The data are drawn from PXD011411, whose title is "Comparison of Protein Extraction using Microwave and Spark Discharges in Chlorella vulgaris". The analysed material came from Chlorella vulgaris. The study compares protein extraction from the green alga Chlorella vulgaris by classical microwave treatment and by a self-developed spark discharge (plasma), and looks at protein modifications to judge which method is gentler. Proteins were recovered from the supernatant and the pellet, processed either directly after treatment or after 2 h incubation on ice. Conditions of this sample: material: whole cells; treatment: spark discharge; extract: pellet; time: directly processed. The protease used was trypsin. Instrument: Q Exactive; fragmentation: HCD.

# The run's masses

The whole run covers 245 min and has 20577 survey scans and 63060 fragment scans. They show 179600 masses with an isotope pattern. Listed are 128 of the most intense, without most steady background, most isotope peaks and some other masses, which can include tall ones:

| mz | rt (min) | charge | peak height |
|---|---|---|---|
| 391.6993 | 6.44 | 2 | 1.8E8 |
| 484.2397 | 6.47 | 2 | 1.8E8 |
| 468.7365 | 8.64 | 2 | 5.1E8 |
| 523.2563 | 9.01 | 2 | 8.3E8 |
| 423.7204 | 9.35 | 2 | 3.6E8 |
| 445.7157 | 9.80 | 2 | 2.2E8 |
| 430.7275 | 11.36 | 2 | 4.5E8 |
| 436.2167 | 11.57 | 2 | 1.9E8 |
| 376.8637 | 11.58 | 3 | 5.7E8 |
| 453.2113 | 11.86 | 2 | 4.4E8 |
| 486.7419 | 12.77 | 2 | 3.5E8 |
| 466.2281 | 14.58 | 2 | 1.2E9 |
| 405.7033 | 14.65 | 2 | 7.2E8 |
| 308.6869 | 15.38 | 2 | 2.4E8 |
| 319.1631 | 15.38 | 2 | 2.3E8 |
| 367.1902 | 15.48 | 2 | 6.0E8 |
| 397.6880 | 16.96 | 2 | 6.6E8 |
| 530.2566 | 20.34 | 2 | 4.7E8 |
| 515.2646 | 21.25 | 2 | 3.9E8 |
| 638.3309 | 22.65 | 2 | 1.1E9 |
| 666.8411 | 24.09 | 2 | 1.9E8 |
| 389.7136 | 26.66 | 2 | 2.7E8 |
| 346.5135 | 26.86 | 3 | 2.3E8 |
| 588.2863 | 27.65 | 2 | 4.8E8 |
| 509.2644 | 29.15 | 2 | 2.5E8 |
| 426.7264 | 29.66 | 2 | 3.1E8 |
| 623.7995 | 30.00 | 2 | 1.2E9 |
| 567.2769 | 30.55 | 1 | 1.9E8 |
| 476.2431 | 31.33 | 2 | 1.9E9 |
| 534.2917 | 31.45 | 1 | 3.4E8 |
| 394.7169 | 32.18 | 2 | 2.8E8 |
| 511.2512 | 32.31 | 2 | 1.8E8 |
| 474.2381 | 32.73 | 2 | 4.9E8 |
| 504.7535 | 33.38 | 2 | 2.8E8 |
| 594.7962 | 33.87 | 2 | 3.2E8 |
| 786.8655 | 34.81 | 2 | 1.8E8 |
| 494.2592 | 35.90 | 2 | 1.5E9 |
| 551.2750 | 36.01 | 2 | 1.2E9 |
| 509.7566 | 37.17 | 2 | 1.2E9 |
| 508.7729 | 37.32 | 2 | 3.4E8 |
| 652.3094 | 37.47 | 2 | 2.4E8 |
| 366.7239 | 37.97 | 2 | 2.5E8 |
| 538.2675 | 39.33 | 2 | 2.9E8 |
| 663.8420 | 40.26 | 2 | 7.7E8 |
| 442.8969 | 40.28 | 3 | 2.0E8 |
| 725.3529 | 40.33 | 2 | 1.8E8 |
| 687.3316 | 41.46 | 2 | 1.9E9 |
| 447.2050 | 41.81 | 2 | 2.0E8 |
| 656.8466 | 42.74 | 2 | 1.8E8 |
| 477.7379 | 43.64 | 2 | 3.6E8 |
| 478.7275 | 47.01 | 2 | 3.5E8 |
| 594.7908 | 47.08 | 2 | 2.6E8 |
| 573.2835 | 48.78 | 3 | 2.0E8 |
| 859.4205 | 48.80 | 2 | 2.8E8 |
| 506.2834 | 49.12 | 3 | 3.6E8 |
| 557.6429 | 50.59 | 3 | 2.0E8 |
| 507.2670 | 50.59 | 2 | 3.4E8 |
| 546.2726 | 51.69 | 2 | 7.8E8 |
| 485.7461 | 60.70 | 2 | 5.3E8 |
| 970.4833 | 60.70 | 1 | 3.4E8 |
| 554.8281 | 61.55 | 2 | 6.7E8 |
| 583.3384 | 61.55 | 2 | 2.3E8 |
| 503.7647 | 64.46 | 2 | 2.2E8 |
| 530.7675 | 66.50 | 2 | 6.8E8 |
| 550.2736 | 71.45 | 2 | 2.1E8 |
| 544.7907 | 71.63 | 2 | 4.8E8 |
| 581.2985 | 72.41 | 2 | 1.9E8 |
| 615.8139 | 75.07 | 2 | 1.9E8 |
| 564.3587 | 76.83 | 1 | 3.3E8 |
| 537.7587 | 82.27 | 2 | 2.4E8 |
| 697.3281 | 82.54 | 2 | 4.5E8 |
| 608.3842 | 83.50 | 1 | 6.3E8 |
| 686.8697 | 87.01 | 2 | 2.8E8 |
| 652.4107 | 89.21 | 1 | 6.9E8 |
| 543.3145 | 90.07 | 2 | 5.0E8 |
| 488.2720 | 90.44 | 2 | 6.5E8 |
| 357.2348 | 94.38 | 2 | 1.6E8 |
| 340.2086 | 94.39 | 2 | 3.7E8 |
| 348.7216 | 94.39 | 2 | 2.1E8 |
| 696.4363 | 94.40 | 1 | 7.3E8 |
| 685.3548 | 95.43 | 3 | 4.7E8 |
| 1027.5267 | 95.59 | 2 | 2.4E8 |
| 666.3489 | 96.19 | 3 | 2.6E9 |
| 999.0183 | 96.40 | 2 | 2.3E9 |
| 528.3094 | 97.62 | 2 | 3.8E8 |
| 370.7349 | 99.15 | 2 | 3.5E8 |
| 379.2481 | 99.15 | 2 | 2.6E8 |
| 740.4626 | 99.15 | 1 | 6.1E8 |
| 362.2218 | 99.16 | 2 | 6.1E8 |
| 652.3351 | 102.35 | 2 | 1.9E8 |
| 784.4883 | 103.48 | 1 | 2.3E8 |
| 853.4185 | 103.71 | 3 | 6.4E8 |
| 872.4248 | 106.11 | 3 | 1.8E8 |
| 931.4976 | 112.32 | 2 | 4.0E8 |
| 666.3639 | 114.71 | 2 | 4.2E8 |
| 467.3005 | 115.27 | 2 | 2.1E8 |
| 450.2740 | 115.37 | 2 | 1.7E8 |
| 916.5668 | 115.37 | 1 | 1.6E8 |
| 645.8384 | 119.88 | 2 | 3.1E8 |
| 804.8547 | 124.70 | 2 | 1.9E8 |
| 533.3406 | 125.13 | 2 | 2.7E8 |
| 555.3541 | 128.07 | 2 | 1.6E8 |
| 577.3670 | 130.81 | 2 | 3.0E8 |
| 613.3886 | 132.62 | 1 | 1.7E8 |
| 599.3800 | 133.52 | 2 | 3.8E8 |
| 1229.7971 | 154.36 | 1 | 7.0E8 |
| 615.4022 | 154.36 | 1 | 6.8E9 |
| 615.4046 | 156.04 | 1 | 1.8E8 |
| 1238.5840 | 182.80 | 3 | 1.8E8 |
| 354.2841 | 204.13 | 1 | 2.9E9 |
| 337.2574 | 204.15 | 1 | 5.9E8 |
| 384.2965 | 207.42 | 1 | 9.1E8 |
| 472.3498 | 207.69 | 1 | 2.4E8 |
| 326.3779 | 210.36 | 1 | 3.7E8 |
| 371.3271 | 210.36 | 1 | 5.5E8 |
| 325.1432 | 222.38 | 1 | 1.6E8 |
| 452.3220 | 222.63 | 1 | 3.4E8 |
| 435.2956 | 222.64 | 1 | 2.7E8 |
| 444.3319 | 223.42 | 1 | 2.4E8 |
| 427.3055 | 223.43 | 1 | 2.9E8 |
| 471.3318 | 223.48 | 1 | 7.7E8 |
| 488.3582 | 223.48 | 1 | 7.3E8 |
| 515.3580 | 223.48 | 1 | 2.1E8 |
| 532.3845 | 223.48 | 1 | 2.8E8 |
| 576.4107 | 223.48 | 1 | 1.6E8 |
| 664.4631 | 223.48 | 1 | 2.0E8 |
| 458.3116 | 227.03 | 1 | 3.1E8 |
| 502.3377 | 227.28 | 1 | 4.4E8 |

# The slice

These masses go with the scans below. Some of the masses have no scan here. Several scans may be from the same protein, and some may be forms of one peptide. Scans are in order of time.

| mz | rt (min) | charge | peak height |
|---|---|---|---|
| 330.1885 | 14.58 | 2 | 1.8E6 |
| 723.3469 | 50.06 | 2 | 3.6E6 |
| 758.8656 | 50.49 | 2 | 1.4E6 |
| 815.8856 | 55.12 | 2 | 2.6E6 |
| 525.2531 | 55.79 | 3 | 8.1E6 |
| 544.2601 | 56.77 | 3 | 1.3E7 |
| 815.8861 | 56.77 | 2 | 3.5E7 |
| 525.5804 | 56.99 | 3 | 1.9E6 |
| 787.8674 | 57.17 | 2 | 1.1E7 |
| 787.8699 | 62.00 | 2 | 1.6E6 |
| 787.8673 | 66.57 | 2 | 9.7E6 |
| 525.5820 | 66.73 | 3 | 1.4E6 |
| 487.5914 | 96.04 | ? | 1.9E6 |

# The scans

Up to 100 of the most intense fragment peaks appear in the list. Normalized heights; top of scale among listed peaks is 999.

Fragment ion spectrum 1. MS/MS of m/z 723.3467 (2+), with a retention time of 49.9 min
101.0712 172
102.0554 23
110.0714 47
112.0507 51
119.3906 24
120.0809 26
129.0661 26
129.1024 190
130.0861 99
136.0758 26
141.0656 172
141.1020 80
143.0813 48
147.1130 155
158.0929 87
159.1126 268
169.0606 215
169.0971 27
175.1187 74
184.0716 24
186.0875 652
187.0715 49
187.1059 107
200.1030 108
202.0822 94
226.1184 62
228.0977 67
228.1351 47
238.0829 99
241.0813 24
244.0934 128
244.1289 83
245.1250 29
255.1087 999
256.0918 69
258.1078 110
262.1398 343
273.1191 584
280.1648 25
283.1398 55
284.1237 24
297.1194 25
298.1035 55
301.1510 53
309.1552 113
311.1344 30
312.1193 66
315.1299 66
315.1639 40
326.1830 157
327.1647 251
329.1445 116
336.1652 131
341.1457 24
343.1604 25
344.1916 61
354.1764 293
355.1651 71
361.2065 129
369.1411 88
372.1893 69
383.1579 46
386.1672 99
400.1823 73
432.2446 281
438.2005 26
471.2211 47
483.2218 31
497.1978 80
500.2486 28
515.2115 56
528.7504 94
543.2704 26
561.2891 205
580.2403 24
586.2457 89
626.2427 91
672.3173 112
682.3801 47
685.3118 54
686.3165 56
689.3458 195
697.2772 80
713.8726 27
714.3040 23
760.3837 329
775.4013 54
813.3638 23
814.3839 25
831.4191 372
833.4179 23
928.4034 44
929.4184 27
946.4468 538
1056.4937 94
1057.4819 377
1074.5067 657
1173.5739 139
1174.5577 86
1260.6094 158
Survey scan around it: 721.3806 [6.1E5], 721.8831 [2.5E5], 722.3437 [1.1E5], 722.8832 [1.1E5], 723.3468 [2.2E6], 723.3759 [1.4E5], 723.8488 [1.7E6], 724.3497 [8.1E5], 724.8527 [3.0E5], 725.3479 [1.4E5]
Peptide call: ANSVQDAAQEAVDK (confidence 0.99)
From: Antifreeze protein (D9Q98_007843, A0A9D4THP8)
Fragment annotation:
y1	147.11
y2	262.14
y3	361.21
y4	432.24
y5	561.29
y6	689.35
y7	760.38
y8	831.42
y9	946.45
y10	1074.51
y11	1173.57
y12	1260.61
b2	186.09
b3	273.12
b4	372.19
b5	500.25
b7	686.32
y1-H2O	129.10
y1-NH3	130.09
y2-H2O	244.13
y6-NH3	672.32
y9-NH3	929.42
y10-H2O	1056.49
y10-NH3	1057.48
y10-H2O++	528.75
b2-NH3	169.06
b3-H2O	255.11
b3-NH3	256.09
b4-H2O	354.18
b4-NH3	355.17
b5-NH3	483.22
a2	158.09
a3	245.13
a4	344.19
internal AA	143.08
internal SV-CO	159.11
internal SV-H2O	169.10
internal NS-H2O	184.07
internal DA	187.07
internal SV	187.11
internal AQ	200.10
internal NS	202.08
internal VQ	228.14
internal QD	244.09
internal QE	258.11
internal NSV-H2O	283.14
internal NSV	301.15
internal AQE-H2O	311.13
internal QDA	315.13
internal SVQ	315.16
internal AQE	329.14
internal VQD	343.16
internal QDAA	386.17
internal AAQE	400.18
imm(Q)	101.07
imm(E)	102.06

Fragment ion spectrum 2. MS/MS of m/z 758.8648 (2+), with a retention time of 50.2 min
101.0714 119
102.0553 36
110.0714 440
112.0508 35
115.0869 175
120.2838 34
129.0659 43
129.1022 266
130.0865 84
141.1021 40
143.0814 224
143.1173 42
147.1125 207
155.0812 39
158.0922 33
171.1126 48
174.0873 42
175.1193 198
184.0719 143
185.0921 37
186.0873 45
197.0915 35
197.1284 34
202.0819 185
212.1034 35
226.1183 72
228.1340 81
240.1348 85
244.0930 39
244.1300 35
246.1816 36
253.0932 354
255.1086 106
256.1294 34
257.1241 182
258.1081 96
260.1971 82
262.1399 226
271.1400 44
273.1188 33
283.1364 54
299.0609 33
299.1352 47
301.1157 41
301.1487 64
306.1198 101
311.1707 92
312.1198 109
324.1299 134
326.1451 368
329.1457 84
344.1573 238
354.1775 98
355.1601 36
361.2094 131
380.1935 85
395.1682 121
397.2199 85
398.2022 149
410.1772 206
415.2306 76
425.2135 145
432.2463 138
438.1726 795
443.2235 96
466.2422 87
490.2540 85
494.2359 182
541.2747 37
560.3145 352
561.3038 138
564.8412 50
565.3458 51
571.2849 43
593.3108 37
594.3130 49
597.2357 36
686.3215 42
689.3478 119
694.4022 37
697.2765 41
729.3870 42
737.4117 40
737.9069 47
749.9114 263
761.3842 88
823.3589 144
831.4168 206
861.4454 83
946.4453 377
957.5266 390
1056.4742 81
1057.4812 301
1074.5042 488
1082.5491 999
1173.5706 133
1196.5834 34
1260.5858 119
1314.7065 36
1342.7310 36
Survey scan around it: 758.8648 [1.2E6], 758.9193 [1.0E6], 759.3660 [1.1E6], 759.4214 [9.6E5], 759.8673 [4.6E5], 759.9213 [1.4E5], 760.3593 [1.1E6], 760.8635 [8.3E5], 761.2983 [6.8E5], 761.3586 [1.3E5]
Against scan 1, the neutral mass is about 71.04 Da heavier. Recurring here: scan 1's y3, y4, y6, y8, y9, y10, y11 and y12. Moved by the same mass: scan 1's b2 to 257.12 (b3 here), b3 to 344.16 (b4 here), b4 to 443.22 (b5 here), b5 to 571.28 (b6 here).
Peptide call: AANSVQDAAQEAVDK (confidence 0.99)
From: Antifreeze protein (D9Q98_007843, A0A9D4THP8)
Fragment annotation:
y1	147.11
y2	262.14
y3	361.21
y4	432.25
y6	689.35
y8	831.42
y9	946.45
y10	1074.50
y11	1173.57
y12	1260.59
b2	143.08
b3	257.12
b4	344.16
b5	443.22
b6	571.28
b7	686.32
y1-H2O	129.10
y1-NH3	130.09
y2-H2O	244.13
y10-NH3	1057.48
b4-H2O	326.15
b5-H2O	425.21
a2	115.09
a5	415.23
internal ANS-H2O	255.11
internal DAA	258.11
internal AAQ	271.14
internal ANS	273.12
internal NSV	301.15
internal AQE	329.15
imm(Q)	101.07
imm(E)	102.06

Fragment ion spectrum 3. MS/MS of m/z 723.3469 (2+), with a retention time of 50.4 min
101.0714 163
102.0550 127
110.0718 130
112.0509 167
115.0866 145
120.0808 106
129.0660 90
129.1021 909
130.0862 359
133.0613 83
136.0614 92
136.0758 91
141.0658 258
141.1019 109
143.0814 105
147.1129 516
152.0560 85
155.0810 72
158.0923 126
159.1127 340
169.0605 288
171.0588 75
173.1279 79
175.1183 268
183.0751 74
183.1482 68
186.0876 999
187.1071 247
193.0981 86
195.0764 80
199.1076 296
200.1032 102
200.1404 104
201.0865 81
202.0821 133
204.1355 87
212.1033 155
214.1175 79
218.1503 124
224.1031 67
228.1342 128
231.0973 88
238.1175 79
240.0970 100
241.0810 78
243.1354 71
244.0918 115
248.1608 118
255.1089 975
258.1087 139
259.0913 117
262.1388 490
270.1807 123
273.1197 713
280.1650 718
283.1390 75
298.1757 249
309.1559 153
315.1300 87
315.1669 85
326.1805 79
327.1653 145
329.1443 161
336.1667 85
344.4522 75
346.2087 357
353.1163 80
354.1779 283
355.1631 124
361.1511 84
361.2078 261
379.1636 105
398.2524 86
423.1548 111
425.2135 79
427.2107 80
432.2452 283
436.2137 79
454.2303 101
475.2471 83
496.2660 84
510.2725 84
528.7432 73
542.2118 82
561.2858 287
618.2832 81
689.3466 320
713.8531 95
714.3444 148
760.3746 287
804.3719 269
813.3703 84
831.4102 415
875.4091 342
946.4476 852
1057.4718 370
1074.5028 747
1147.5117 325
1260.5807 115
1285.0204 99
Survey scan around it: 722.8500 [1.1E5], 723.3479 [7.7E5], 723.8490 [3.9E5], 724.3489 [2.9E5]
Same precursor as scan 1. Recurring here: scan 1's y3, y4, y5, y6, y7, y8, y9 and y10.
Peptide call: ANSVQDAAQEAVDK (confidence 0.99)
From: Antifreeze protein (D9Q98_007843, A0A9D4THP8)
Fragment annotation:
y1	147.11
y2	262.14
y3	361.21
y4	432.25
y5	561.29
y6	689.35
y7	760.37
y8	831.41
y9	946.45
y10	1074.50
b2	186.09
b3	273.12
y1-H2O	129.10
y1-NH3	130.09
y10-NH3	1057.47
y10-H2O++	528.74
b2-NH3	169.06
b3-H2O	255.11
b4-H2O	354.18
b4-NH3	355.16
a2	158.09
precursor-H2O++	714.34
internal AA-CO	115.09
internal AA	143.08
internal SV-CO	159.11
internal EA-H2O	183.08
internal SV	187.11
internal AQ	200.10
internal VQ-CO	200.14
internal EA	201.09
internal NS	202.08
internal VQ	228.13
internal QE-H2O	240.10
internal QD	244.09
internal QE	258.11
internal QDA	315.13
internal SVQ	315.17
internal AQE	329.14
imm(Q)	101.07
imm(E)	102.06

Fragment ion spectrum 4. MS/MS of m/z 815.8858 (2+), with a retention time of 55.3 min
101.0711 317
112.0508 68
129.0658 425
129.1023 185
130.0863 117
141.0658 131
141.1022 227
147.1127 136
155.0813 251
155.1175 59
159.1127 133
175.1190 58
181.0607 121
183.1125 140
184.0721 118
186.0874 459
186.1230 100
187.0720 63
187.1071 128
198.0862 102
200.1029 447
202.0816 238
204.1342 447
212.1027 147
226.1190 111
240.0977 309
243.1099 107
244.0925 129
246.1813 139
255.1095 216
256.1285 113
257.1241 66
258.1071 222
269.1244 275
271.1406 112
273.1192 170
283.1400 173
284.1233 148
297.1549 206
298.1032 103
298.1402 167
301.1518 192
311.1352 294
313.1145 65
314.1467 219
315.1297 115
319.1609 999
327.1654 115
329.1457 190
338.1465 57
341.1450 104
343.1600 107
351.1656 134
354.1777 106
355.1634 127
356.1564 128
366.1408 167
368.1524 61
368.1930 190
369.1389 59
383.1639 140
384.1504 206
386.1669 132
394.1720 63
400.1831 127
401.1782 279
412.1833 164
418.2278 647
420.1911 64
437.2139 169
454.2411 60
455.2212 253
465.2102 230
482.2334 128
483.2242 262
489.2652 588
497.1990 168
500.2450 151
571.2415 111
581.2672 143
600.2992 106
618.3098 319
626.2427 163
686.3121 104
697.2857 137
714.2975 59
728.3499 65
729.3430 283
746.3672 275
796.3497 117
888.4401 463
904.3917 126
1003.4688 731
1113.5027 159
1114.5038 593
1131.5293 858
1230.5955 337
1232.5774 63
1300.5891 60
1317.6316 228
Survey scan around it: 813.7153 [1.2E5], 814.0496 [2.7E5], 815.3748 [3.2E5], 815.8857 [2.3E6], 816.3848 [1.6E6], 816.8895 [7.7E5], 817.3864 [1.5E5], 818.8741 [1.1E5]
Relative to scan 3, this peptide measures about 185.08 Da heavier. Recurring here: scan 3's y1. Moved by the same mass: scan 3's y5 to 746.37 (y6 here), y9 to 1131.53 (y10 here).
Peptide call: GAANSVQDAAQEAVD(cam)K (confidence 0.60) or GAANSVQDAAQEAVDK(cam) (confidence 0.10) or none of these (confidence 0.30)
From: Antifreeze protein (D9Q98_007843, A0A9D4THP8), if the peptide is right
Fragment annotation for the leading candidate:
y1	147.11
y2	319.16
y3	418.23
y4	489.27
y5	618.31
y6	746.37
y8	888.44
y9	1003.47
y10	1131.53
y11	1230.60
y12	1317.63
b2	129.07
b3	200.10
b4	314.15
b5	401.18
b6	500.25
y1-H2O	129.10
y1-NH3	130.09
y2-H2O	301.15
y5-H2O	600.30
y6-H2O	728.35
y6-NH3	729.34
y10-NH3	1114.50
y12-NH3	1300.59
b5-H2O	383.16
b5-NH3	384.15
b6-H2O	482.23
b6-NH3	483.22
a2	101.07
internal SV-CO	159.11
internal NS-H2O	184.07
internal AN	186.09
internal DA	187.07
internal SV	187.11
internal NS	202.08
internal QE-H2O	240.10
internal QD	244.09
internal ANS-H2O	255.11
internal AAN	257.12
internal QE	258.11
internal AAQ	271.14
internal ANS	273.12
internal AQE-H2O	311.14
internal QDA	315.13
internal AQE	329.15
internal VQD	343.16
internal QDAA	386.17
internal AAQE	400.18

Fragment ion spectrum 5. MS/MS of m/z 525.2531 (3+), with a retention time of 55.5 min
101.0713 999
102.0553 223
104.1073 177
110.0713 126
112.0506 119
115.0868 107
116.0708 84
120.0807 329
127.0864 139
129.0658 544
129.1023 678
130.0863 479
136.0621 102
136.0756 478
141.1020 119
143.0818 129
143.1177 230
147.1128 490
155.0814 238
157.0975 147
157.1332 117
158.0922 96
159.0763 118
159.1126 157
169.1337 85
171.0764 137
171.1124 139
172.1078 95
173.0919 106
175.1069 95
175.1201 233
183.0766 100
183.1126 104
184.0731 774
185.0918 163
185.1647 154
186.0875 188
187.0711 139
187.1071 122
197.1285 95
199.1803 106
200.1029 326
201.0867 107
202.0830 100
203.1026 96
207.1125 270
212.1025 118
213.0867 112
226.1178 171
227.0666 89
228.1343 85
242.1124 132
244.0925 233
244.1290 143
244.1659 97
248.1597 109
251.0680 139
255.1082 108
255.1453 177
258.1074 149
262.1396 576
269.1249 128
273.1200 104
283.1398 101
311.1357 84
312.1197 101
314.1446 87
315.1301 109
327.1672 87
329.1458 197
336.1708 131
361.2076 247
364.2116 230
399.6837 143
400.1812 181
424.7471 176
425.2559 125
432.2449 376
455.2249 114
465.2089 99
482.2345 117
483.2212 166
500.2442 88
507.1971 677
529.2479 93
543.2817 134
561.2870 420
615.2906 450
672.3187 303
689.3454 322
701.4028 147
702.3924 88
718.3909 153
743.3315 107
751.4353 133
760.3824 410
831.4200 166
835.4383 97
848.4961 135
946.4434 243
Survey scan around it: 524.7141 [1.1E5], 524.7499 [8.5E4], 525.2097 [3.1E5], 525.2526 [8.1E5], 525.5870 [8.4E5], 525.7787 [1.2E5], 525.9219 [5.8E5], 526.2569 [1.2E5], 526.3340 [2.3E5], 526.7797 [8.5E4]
Against scan 2, the neutral mass is about 57.02 Da heavier. Shared peaks include scan 2's y1, y2, y3, y4, y6, y8 and y9. Moved by the same mass: scan 2's b2 to 200.10 (b3 here), b3 to 314.14 (b4 here), b5 to 500.24 (b6 here), b7 to 743.33 (b8 here).
Peptide call: GAANSVQDAAQEAVDK (confidence 0.99)
From: Antifreeze protein (D9Q98_007843, A0A9D4THP8)
Fragment annotation:
y1	147.11
y2	262.14
y3	361.21
y4	432.24
y5	561.29
y6	689.35
y7	760.38
y8	831.42
y9	946.44
b2	129.07
b3	200.10
b4	314.14
b6	500.24
b8	743.33
y1-H2O	129.10
y1-NH3	130.09
y2-H2O	244.13
y5-H2O	543.28
y6-NH3	672.32
y6-H2O++	336.17
y9-NH3++	465.21
y10-NH3++	529.25
b6-H2O	482.23
b6-NH3	483.22
a2	101.07
a3	172.11
internal ANS-H2O	255.11
internal DAA	258.11
internal ANS	273.12
internal AQE-H2O	311.14
internal QDA	315.13
internal AQE	329.15
internal AAQE	400.18
imm(E)	102.06

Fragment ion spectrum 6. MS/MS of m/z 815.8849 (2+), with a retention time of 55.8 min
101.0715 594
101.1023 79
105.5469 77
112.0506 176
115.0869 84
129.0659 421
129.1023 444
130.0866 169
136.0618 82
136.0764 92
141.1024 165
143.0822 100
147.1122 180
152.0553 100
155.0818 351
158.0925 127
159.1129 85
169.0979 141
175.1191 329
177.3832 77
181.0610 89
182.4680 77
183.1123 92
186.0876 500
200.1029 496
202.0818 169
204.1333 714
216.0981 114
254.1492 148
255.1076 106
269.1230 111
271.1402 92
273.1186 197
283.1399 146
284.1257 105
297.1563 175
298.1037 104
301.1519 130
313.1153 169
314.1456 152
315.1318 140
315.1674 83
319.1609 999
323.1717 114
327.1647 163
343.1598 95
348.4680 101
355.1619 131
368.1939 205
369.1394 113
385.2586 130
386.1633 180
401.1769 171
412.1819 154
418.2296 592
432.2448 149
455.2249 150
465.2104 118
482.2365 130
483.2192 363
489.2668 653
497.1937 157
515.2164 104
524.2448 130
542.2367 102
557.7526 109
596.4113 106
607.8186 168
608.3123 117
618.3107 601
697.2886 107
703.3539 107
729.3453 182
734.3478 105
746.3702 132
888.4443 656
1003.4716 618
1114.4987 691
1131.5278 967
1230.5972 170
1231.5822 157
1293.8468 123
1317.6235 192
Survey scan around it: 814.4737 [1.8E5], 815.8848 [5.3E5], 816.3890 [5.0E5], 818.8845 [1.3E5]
Relative to scan 5, this peptide measures about 57.02 Da heavier. Shared peaks include that scan's b2, b3, b4 and y1. Moved by the same mass: that scan's y2 to 319.16, y3 to 418.23, y4 to 489.27, y5 to 618.31, y6 to 746.37.
Peptide call: GAANSVQDAAQEAVD(cam)K (confidence 0.75) or none of these (confidence 0.25)
From: Antifreeze protein (D9Q98_007843, A0A9D4THP8), if the peptide is right
Fragment annotation:
y1	147.11
y2	319.16
y3	418.23
y4	489.27
y5	618.31
y6	746.37
y8	888.44
y9	1003.47
y10	1131.53
y11	1230.60
y12	1317.62
b2	129.07
b3	200.10
b4	314.15
b5	401.18
y1-H2O	129.10
y1-NH3	130.09
y2-H2O	301.15
y6-NH3	729.35
y10-NH3	1114.50
y10-NH3++	557.75
b6-H2O	482.24
b6-NH3	483.22
a2	101.07
internal AA-CO	115.09
internal AA	143.08
internal AN-CO	158.09
internal AN	186.09
internal NS	202.08
internal ANS-H2O	255.11
internal AAQ	271.14
internal ANS	273.12
internal SVQ-H2O	297.16
internal QDA	315.13
internal SVQ	315.17
internal VQD	343.16

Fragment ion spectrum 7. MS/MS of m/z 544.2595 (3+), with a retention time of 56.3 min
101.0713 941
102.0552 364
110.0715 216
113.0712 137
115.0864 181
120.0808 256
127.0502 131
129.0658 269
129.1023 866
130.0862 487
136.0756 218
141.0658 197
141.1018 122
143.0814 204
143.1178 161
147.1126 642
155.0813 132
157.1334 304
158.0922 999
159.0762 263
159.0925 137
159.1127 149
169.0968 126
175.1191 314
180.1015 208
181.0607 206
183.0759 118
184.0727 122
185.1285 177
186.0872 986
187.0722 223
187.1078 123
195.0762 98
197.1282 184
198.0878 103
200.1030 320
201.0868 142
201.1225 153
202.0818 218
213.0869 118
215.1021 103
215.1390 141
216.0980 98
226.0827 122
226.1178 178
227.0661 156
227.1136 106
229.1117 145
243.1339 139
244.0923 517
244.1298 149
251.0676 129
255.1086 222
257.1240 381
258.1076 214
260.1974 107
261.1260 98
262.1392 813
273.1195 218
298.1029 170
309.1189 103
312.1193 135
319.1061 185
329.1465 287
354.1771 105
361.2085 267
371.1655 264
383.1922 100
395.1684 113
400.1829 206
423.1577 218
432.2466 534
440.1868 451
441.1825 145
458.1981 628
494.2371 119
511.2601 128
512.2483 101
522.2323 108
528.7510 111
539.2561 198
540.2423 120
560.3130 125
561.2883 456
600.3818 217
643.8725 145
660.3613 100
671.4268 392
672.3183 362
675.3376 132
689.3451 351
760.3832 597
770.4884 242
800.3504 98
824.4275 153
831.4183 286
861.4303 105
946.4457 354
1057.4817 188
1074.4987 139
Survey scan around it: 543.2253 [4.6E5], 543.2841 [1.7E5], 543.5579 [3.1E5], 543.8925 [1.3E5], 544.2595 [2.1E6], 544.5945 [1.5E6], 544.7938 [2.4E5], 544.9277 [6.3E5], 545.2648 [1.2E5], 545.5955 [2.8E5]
Relative to scan 5, this peptide measures about 57.02 Da heavier. The peaks in common include scan 5's y2, y3, y4, y5, y6, y7, y8 and y9. Shifted by that mass: scan 5's b2 to 186.09, b3 to 257.12, b4 to 371.17, b8 to 800.35.
Peptide call: (cam)-GAANSVQDAAQEAVDK (confidence 0.70) or none of these (confidence 0.30)
From: Antifreeze protein (D9Q98_007843, A0A9D4THP8), if the peptide is right
Fragment annotation:
y1	147.11
y2	262.14
y3	361.21
y4	432.25
y5	561.29
y6	689.35
y7	760.38
y8	831.42
y9	946.45
y10	1074.50
b2	186.09
b3	257.12
b4	371.17
b5	458.20
b8	800.35
y1-H2O	129.10
y1-NH3	130.09
y2-H2O	244.13
y6-NH3	672.32
y10-NH3	1057.48
y10-H2O++	528.75
b5-H2O	440.19
b6-H2O	539.26
b6-NH3	540.24
a2	158.09
internal AA-CO	115.09
internal AA	143.08
internal DA-CO	159.08
internal SV-CO	159.11
internal SV-H2O	169.10
internal EA-H2O	183.08
internal NS-H2O	184.07
internal DA	187.07
internal SV	187.11
internal AQ	200.10
internal EA	201.09
internal NS	202.08
internal VD	215.10
internal QD-CO	216.10
internal QD	244.09
internal ANS-H2O	255.11
internal QE	258.11
internal ANS	273.12
internal AQE	329.15
internal AAQE	400.18
imm(Q)	101.07
imm(E)	102.06

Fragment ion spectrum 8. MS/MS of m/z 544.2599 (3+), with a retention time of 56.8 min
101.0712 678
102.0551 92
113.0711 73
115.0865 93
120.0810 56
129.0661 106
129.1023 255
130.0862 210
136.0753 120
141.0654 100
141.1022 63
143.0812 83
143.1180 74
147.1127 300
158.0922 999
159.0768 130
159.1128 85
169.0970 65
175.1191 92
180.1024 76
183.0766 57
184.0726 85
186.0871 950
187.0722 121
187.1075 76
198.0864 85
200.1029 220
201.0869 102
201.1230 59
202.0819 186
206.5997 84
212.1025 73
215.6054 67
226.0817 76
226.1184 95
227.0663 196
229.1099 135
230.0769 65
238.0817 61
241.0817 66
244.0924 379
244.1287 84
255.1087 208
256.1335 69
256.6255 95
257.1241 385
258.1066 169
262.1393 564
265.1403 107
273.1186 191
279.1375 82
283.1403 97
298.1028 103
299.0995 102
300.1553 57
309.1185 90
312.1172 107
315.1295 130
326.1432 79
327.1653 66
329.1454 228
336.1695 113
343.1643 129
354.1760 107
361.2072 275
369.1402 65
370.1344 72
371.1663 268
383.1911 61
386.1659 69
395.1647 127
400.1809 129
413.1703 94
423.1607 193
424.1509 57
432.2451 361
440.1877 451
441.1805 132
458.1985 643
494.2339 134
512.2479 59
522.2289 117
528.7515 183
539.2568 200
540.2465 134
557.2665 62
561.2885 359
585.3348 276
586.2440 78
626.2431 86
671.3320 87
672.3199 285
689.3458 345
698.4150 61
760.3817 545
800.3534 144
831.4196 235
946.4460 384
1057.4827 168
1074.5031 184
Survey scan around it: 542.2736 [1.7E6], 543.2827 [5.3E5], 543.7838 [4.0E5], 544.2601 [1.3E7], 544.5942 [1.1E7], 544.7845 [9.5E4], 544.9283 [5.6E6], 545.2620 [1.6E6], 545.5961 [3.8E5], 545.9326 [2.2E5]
Against scan 5, the neutral mass is about 57.02 Da heavier. Shared peaks include that scan's y2, y3, y4, y5, y6, y7, y8 and y9. Shifted by that mass: that scan's b2 to 186.09, b3 to 257.12, b4 to 371.17, b6 to 557.27, b8 to 800.35.
Peptide call: (cam)-GAANSVQDAAQEAVDK (confidence 0.70) or none of these (confidence 0.30)
From: Antifreeze protein (D9Q98_007843, A0A9D4THP8), if the peptide is right
Fragment annotation:
y1	147.11
y2	262.14
y3	361.21
y4	432.25
y5	561.29
y6	689.35
y7	760.38
y8	831.42
y9	946.45
y10	1074.50
b2	186.09
b3	257.12
b4	371.17
b5	458.20
b6	557.27
b8	800.35
y1-H2O	129.10
y1-NH3	130.09
y2-H2O	244.13
y6-H2O	671.33
y6-NH3	672.32
y6-H2O++	336.17
y10-NH3	1057.48
y10-H2O++	528.75
b5-H2O	440.19
b6-H2O	539.26
a2	158.09
internal AA-CO	115.09
internal AA	143.08
internal DA-CO	159.08
internal SV-CO	159.11
internal SV-H2O	169.10
internal EA-H2O	183.08
internal NS-H2O	184.07
internal DA	187.07
internal SV	187.11
internal AQ	200.10
internal EA	201.09
internal NS	202.08
internal QD	244.09
internal ANS-H2O	255.11
internal QE	258.11
internal ANS	273.12
internal EAV	300.16
internal QDA	315.13
internal AQE	329.15
internal QDAA	386.17
internal AAQE	400.18
imm(Q)	101.07
imm(E)	102.06

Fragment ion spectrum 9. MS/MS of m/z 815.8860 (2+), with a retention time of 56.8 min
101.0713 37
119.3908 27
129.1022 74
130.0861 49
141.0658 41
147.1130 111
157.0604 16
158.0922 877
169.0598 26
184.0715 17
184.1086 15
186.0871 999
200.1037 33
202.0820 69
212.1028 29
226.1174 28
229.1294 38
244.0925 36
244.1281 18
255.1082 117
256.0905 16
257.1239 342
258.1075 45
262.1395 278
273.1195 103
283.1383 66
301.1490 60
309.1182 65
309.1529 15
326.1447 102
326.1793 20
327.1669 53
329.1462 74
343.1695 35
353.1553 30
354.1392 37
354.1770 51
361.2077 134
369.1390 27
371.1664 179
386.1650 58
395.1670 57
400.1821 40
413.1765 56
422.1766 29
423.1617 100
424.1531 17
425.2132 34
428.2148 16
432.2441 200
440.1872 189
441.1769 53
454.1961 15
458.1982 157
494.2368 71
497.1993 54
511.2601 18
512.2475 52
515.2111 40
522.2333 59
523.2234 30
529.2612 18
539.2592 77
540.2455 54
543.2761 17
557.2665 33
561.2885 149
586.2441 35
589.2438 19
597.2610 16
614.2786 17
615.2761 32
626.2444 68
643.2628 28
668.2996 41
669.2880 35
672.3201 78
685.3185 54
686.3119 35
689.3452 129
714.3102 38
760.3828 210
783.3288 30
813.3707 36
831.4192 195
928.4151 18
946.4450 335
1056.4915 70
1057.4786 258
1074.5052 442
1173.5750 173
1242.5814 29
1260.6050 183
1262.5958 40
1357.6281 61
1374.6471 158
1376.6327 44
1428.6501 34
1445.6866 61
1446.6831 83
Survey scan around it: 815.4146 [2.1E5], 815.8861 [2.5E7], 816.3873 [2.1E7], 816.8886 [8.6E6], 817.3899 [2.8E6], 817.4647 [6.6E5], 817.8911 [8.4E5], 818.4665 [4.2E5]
Against scan 5, this peptide measures about 57.02 Da heavier. Shared peaks include that scan's y2, y3, y4, y5, y6, y7, y8 and y9. Shifted by that mass: that scan's b2 to 186.09, b3 to 257.12, b4 to 371.17, b6 to 557.27.
Peptide call: (cam)-GAANSVQDAAQEAVDK (confidence 0.55) or none of these (confidence 0.45)
From: Antifreeze protein (D9Q98_007843, A0A9D4THP8), if the peptide is right
Fragment annotation:
y1	147.11
y2	262.14
y3	361.21
y4	432.24
y5	561.29
y6	689.35
y7	760.38
y8	831.42
y9	946.45
y10	1074.51
y11	1173.58
y12	1260.61
y13	1374.65
y14	1445.69
b2	186.09
b3	257.12
b4	371.17
b5	458.20
b6	557.27
b7	685.32
y1-H2O	129.10
y1-NH3	130.09
y2-H2O	244.13
y5-H2O	543.28
y6-NH3	672.32
y10-H2O	1056.49
y10-NH3	1057.48
y13-NH3	1357.63
y14-NH3	1428.65
b4-H2O	353.16
b4-NH3	354.14
b5-H2O	440.19
b5-NH3	441.18
b6-H2O	539.26
b6-NH3	540.25
b7-NH3	668.30
b8-NH3	783.33
a2	158.09
a3	229.13
a4	343.17
internal NS-H2O	184.07
internal AQ	200.10
internal NS	202.08
internal QD	244.09
internal ANS-H2O	255.11
internal QE	258.11
internal ANS	273.12
internal NSV-H2O	283.14
internal NSV	301.15
internal AQE	329.15
internal QDAA	386.17
internal AAQE	400.18
internal QEAV	428.21
imm(Q)	101.07
y14 isotope	1446.68

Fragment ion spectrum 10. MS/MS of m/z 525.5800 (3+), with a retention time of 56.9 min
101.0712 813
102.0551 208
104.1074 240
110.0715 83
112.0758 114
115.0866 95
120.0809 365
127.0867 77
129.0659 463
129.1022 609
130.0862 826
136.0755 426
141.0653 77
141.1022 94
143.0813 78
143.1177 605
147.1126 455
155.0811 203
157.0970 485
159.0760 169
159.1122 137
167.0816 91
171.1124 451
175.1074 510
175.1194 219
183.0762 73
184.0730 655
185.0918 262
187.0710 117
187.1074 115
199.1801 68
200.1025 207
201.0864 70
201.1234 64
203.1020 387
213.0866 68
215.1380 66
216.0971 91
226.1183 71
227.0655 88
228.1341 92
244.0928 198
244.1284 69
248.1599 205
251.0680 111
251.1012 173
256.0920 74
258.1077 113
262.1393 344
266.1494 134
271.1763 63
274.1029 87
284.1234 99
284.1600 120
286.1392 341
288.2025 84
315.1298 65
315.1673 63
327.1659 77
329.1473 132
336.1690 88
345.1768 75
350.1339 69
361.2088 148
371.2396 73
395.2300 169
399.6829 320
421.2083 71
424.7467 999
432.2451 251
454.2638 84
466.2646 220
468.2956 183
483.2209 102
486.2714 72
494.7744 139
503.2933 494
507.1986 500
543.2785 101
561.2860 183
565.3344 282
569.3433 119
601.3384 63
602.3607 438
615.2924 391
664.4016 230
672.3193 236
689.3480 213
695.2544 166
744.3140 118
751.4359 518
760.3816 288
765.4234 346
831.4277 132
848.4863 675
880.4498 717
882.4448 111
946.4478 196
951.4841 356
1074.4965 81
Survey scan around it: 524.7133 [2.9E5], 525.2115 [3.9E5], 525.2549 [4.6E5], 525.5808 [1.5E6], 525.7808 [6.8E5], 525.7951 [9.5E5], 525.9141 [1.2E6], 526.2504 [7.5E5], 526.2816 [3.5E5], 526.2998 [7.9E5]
Against scan 5, the neutral mass is about 0.98 Da heavier. Shared peaks include scan 5's y2, y3, y4, y5, y6, y7, y8 and y9. Shifted by that mass: that scan's b4 to 315.13, b8 to 744.31.
Peptide call: GAAN(deam)SVQDAAQEAVDK (confidence 0.95)
From: Antifreeze protein (D9Q98_007843, A0A9D4THP8)
Fragment annotation:
y1	147.11
y2	262.14
y3	361.21
y4	432.25
y5	561.29
y6	689.35
y6++	345.18
y7	760.38
y8	831.43
y9	946.45
y10	1074.50
b2	129.07
b3	200.10
b4	315.13
b8	744.31
y1-H2O	129.10
y1-NH3	130.09
y2-H2O	244.13
y5-H2O	543.28
y6-NH3	672.32
y6-H2O++	336.17
b6-H2O	483.22
a2	101.07
internal AN(deam)S-H2O	256.09
internal AAN(deam)	258.11
internal AN(deam)S	274.10
internal AVD	286.14
internal SVQ	315.17
internal AQE	329.15
imm(E)	102.06

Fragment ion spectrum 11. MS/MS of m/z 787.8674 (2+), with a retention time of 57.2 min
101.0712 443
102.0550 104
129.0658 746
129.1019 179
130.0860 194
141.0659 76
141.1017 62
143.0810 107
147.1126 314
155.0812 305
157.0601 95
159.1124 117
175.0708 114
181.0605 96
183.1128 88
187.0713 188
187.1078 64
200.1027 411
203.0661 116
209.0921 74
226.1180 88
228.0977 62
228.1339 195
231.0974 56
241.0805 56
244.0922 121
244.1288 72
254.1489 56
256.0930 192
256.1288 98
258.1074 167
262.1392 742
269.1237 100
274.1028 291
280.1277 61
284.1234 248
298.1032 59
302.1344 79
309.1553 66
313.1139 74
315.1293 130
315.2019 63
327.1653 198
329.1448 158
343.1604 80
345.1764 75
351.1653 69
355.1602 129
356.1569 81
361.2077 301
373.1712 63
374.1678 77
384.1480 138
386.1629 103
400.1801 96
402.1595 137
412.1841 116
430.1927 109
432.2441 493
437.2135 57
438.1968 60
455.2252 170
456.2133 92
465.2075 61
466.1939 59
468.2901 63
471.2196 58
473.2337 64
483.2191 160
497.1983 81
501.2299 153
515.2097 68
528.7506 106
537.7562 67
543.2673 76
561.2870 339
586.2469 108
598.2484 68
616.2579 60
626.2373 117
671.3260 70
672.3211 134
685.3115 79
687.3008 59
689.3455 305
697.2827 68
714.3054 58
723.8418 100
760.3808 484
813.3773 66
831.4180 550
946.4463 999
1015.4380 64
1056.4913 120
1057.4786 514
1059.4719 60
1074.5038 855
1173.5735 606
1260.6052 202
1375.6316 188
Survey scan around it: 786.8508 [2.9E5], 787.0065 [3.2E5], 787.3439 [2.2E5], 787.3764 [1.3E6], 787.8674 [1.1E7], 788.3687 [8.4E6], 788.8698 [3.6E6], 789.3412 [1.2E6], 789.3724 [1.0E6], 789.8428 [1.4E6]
Same neutral mass as scan 10, at another charge and at about the same time. The peaks in common include that scan's y3, y4, y5, y6, y7, y8, y9 and y10.
Peptide call: GAAN(deam)SVQDAAQEAVDK (confidence 0.99)
From: Antifreeze protein (D9Q98_007843, A0A9D4THP8)
Fragment annotation:
y1	147.11
y2	262.14
y3	361.21
y4	432.24
y5	561.29
y6	689.35
y7	760.38
y8	831.42
y9	946.45
y10	1074.50
y10++	537.76
y11	1173.57
y12	1260.61
y13	1375.63
y14++	723.84
b2	129.07
b3	200.10
b4	315.13
b5	402.16
b6	501.23
y1-H2O	129.10
y1-NH3	130.09
y2-H2O	244.13
y6-NH3	672.32
y10-H2O	1056.49
y10-NH3	1057.48
y10-H2O++	528.75
b4-NH3	298.10
b5-H2O	384.15
b6-H2O	483.22
a2	101.07
a5	374.17
a6	473.23
internal AA	143.08
internal SV-CO	159.11
internal N(deam)S-CO	175.07
internal AN(deam)	187.07
internal SV	187.11
internal N(deam)S	203.07
internal VQ	228.13
internal QD	244.09
internal AN(deam)S-H2O	256.09
internal QE	258.11
internal AN(deam)S	274.10
internal N(deam)SV-H2O	284.12
internal N(deam)SV	302.13
internal AQE	329.14
internal VQD	343.16
internal AN(deam)SV	373.17
internal AAQE	400.18
internal N(deam)SVQ	430.19
imm(E)	102.06

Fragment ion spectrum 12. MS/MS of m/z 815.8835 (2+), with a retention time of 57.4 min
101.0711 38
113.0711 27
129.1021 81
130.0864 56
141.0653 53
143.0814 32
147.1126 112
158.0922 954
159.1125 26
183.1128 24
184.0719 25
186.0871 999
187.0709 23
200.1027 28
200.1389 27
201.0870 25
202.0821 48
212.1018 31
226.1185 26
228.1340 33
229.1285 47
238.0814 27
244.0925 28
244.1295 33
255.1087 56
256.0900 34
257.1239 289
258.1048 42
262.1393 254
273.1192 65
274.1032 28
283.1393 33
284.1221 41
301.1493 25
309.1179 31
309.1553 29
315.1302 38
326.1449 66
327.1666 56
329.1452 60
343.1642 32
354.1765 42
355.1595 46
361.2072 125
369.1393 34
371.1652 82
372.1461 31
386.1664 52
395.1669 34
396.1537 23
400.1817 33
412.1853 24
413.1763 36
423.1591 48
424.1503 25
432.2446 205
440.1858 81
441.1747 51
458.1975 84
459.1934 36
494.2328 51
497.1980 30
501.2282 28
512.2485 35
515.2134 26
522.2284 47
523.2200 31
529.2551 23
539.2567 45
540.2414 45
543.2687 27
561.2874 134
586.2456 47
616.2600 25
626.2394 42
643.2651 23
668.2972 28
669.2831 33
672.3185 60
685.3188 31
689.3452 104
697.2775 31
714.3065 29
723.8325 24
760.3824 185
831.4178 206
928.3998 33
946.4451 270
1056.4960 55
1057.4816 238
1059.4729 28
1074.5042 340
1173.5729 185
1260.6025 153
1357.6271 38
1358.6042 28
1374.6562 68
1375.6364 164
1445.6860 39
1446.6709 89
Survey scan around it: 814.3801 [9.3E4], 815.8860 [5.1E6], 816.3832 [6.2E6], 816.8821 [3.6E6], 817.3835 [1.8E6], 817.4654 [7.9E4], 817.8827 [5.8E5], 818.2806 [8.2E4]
Against scan 5, this peptide measures about 57.01 Da heavier. The peaks in common include that scan's y2, y3, y4, y5, y6, y7, y8 and y9. Shifted by that mass: scan 5's b2 to 186.09, b3 to 257.12, b4 to 371.17.
Peptide call: (cam)-GAANSVQDAAQEAVDK (confidence 0.70) or none of these (confidence 0.30)
From: Antifreeze protein (D9Q98_007843, A0A9D4THP8), if the peptide is right
Fragment annotation:
y1	147.11
y2	262.14
y3	361.21
y4	432.24
y5	561.29
y6	689.35
y7	760.38
y8	831.42
y9	946.45
y10	1074.50
y11	1173.57
y12	1260.60
y13	1374.66
y14	1445.69
b2	186.09
b3	257.12
b4	371.17
b5	458.20
b7	685.32
y1-H2O	129.10
y1-NH3	130.09
y2-H2O	244.13
y6-NH3	672.32
y10-H2O	1056.50
y10-NH3	1057.48
y13-NH3	1357.63
b5-H2O	440.19
b5-NH3	441.17
b6-H2O	539.26
b6-NH3	540.24
b7-NH3	668.30
a2	158.09
a3	229.13
internal AA	143.08
internal NS-H2O	184.07
internal DA	187.07
internal AQ	200.10
internal VQ-CO	200.14
internal EA	201.09
internal NS	202.08
internal VQ	228.13
internal QD	244.09
internal ANS-H2O	255.11
internal ANS	273.12
internal NSV-H2O	283.14
internal NSV	301.15
internal QDA	315.13
internal AQE	329.15
internal QDAA	386.17
internal AAQE	400.18
imm(Q)	101.07

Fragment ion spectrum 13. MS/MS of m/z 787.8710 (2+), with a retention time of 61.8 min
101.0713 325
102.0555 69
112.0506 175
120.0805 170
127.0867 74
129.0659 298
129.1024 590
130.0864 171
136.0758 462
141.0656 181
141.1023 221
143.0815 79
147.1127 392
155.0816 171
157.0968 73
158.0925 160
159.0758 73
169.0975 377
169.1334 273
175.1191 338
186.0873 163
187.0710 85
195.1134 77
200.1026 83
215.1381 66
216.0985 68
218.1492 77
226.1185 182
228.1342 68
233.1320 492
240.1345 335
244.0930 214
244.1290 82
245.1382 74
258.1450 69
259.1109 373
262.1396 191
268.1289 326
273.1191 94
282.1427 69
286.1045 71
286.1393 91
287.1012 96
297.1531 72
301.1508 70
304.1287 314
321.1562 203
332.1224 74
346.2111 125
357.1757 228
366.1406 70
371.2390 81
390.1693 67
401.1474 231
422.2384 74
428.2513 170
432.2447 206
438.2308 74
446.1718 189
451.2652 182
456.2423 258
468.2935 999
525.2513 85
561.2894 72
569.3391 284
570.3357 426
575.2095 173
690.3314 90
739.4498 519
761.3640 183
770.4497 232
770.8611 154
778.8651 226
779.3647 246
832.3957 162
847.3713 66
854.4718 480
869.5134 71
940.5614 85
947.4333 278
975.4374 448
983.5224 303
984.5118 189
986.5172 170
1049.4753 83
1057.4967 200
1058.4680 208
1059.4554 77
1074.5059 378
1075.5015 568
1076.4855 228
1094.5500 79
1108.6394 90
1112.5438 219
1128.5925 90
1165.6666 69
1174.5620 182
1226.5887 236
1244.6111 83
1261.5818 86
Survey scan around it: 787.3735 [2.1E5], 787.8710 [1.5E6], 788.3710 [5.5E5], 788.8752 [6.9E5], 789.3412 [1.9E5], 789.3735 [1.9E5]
Same precursor as scan 11, but 5 min later. A modification may sit on another residue here, which would move the fragments between the two sites. Recurring here: that scan's b2, b3, y1, y2, y4 and y5.
Peptide call: GAANSVQDAAQ(deam)EAVDK (confidence 0.99)
From: Antifreeze protein (D9Q98_007843, A0A9D4THP8)
Fragment annotation:
y1	147.11
y2	262.14
y4	432.24
y5	561.29
y6	690.33
y7	761.36
y8	832.40
y9	947.43
y10	1075.50
y11	1174.56
y12	1261.58
b2	129.07
b3	200.10
y1-H2O	129.10
y1-NH3	130.09
y2-H2O	244.13
y10-NH3	1058.47
a2	101.07
precursor-H2O++	778.87
precursor-NH3++	779.36
internal ANS	273.12
internal AVD	286.14
internal NSV	301.15
imm(E)	102.06

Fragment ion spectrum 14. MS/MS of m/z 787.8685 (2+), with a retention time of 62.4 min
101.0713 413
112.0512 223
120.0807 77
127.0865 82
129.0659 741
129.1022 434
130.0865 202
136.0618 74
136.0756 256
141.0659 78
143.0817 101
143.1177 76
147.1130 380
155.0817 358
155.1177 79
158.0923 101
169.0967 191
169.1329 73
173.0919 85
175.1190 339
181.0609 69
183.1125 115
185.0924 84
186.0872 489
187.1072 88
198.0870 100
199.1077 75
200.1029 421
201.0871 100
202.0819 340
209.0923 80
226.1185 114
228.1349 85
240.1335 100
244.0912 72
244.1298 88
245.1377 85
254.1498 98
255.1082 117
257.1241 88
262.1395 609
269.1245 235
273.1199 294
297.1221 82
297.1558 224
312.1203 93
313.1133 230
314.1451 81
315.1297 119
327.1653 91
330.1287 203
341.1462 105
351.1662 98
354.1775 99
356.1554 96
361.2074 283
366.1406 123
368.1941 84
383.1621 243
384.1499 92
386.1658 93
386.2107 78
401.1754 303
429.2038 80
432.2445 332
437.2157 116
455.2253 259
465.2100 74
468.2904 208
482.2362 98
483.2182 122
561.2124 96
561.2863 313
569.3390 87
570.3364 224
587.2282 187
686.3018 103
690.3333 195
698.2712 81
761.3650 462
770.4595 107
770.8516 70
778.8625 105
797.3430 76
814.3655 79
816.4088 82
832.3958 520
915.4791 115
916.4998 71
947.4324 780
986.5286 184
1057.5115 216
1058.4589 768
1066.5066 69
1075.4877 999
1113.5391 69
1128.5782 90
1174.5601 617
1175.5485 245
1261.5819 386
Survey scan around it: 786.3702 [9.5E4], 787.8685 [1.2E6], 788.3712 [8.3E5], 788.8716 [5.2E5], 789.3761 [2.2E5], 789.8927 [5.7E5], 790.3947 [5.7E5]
The same precursor as scan 11, but 5 min later. A modification may sit on another residue here, which would move the fragments between the two sites. Shared peaks include that scan's b2, b3, y1, y2, y3, y4 and y5.
Peptide call: GAANSVQDAAQ(deam)EAVDK (confidence 0.99)
From: Antifreeze protein (D9Q98_007843, A0A9D4THP8)
Fragment annotation:
y1	147.11
y2	262.14
y3	361.21
y4	432.24
y5	561.29
y6	690.33
y7	761.37
y8	832.40
y9	947.43
y10	1075.49
y11	1174.56
y12	1261.58
b2	129.07
b3	200.10
b4	314.15
b5	401.18
b9	814.37
y1-H2O	129.10
y1-NH3	130.09
y2-H2O	244.13
y9-H2O++	465.21
y10-NH3	1058.46
b4-NH3	297.12
b5-H2O	383.16
b5-NH3	384.15
b6-H2O	482.24
b6-NH3	483.22
b9-NH3	797.34
a2	101.07
precursor-H2O++	778.86
internal AA	143.08
internal AN-CO	158.09
internal SV-H2O	169.10
internal AQ(deam)-CO	173.09
internal AN	186.09
internal SV	187.11
internal AQ(deam)	201.09
internal NS	202.08
internal VQ	228.13
internal QD	244.09
internal ANS-H2O	255.11
internal AAN	257.12
internal ANS	273.12
internal AQ(deam)E-H2O	312.12
internal QDA	315.13
internal AQ(deam)E	330.13
internal QDAA	386.17

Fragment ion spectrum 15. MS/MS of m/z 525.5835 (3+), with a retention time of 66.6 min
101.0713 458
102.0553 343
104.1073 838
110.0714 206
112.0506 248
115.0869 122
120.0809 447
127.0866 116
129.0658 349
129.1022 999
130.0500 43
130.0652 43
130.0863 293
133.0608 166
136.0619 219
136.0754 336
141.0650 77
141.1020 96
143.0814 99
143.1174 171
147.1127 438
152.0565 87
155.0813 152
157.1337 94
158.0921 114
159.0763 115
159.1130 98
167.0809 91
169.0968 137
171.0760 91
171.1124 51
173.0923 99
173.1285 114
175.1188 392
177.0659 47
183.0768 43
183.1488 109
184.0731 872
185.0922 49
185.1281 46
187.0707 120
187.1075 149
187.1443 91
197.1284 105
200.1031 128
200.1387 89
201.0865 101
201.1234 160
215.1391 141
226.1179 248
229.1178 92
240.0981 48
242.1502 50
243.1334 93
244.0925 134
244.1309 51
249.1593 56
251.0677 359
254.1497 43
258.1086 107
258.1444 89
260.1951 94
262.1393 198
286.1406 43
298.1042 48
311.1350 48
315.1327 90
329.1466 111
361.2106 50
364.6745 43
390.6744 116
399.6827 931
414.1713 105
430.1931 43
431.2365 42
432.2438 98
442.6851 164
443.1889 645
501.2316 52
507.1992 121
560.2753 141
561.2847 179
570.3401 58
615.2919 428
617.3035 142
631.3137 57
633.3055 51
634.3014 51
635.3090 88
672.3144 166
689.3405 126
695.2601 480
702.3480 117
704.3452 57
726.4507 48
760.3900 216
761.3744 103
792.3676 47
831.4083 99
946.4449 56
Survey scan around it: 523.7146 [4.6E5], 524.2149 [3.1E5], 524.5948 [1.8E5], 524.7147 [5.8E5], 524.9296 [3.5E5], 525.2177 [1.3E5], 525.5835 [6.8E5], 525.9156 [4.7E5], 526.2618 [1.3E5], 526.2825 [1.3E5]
The same neutral mass as scan 13, in a different charge state, but 5 min later. A modification may sit on another residue here, which would move the fragments between the two sites. The peaks in common include scan 13's b2, b3, y1, y2, y4 and y5.
Peptide call: GAAN(deam)SVQDAAQEAVDK (confidence 0.95)
From: Antifreeze protein (D9Q98_007843, A0A9D4THP8)
Fragment annotation:
y1	147.11
y2	262.14
y3	361.21
y4	432.24
y5	561.28
y6	689.34
y7	760.39
y8	831.41
y9	946.44
b2	129.07
b3	200.10
b4	315.13
b6	501.23
y1-H2O	129.10
y1-NH3	130.09
y2-H2O	244.13
y6-NH3	672.31
b4-NH3	298.10
a2	101.07
imm(E)	102.06

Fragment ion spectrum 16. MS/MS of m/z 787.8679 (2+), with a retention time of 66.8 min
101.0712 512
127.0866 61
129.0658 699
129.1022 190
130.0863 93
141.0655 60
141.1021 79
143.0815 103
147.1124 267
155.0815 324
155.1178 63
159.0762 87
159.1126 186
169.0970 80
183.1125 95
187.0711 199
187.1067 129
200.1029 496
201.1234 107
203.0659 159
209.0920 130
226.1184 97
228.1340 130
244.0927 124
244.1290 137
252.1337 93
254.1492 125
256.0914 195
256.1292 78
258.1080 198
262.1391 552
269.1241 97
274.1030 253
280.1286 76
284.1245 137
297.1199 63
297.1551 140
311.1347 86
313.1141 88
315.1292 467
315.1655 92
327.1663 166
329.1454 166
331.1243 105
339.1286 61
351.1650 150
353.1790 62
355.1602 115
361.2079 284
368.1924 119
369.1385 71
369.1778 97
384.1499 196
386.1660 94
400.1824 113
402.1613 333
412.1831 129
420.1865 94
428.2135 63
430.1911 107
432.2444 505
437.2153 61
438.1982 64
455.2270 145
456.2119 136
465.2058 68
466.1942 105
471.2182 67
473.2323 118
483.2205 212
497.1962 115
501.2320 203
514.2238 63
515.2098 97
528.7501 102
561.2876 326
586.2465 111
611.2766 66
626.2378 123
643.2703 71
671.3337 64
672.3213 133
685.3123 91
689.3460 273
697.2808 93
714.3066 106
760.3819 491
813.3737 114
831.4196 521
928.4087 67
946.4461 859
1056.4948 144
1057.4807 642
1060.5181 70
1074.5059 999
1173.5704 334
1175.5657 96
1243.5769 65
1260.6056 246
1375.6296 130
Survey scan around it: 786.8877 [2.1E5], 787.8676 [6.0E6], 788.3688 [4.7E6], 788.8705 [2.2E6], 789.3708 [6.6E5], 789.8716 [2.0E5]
Same precursor as scan 11, but 10 min later. The peaks in common include that scan's y6, y7, y8, y9, y10, y11, y12 and y13.
Peptide call: GAAN(deam)SVQDAAQEAVDK (confidence 0.99)
From: Antifreeze protein (D9Q98_007843, A0A9D4THP8)
Fragment annotation:
y1	147.11
y2	262.14
y3	361.21
y4	432.24
y5	561.29
y6	689.35
y7	760.38
y8	831.42
y9	946.45
y10	1074.51
y11	1173.57
y12	1260.61
y13	1375.63
b2	129.07
b3	200.10
b4	315.13
b5	402.16
b6	501.23
y1-H2O	129.10
y1-NH3	130.09
y2-H2O	244.13
y6-H2O	671.33
y6-NH3	672.32
y10-H2O	1056.49
y10-NH3	1057.48
y10-H2O++	528.75
y12-NH3	1243.58
b4-H2O	297.12
b5-H2O	384.15
b6-H2O	483.22
b7-H2O	611.28
a2	101.07
a6	473.23
internal AA	143.08
internal AN(deam)-CO	159.08
internal SV-CO	159.11
internal SV-H2O	169.10
internal AN(deam)	187.07
internal SV	187.11
internal N(deam)S	203.07
internal VQ	228.13
internal QD	244.09
internal AN(deam)S-H2O	256.09
internal QE	258.11
internal AN(deam)S	274.10
internal SVQ-H2O	297.16
internal AQE-H2O	311.13
internal SVQ	315.17
internal AQE	329.15
internal QDAA	386.17
internal AAQE	400.18
internal QEAV	428.21
internal N(deam)SVQ	430.19

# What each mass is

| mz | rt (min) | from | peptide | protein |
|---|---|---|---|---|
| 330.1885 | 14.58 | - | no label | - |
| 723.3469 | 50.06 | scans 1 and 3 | ANSVQDAAQEAVDK | Antifreeze protein (A0A9D4THP8) |
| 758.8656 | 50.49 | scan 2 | AANSVQDAAQEAVDK | Antifreeze protein (A0A9D4THP8) |
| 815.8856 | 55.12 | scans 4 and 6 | GAANSVQDAAQEAVD(cam)K (uncertain) | Antifreeze protein (A0A9D4THP8), if the peptide is right |
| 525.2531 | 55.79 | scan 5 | GAANSVQDAAQEAVDK | Antifreeze protein (A0A9D4THP8) |
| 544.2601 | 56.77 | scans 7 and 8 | (cam)-GAANSVQDAAQEAVDK (uncertain) | Antifreeze protein (A0A9D4THP8), if the peptide is right |
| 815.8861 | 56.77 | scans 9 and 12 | (cam)-GAANSVQDAAQEAVDK (uncertain) | Antifreeze protein (A0A9D4THP8), if the peptide is right |
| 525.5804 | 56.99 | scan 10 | GAAN(deam)SVQDAAQEAVDK | Antifreeze protein (A0A9D4THP8) |
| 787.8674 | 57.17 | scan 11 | GAAN(deam)SVQDAAQEAVDK | Antifreeze protein (A0A9D4THP8) |
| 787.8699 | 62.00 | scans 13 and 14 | GAANSVQDAAQ(deam)EAVDK | Antifreeze protein (A0A9D4THP8) |
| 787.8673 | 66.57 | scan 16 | GAAN(deam)SVQDAAQEAVDK | Antifreeze protein (A0A9D4THP8) |
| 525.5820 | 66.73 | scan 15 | GAAN(deam)SVQDAAQEAVDK | Antifreeze protein (A0A9D4THP8) |
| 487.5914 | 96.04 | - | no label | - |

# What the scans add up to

- Scans 1, 2, 3, 5, 10, 11, 13, 14, 15 and 16: 3 peptides of Antifreeze protein (D9Q98_007843, A0A9D4THP8). These scans cover residues 418-433 of its 597 residues. Scans 4, 6, 7, 8, 9 and 12 may belong here too.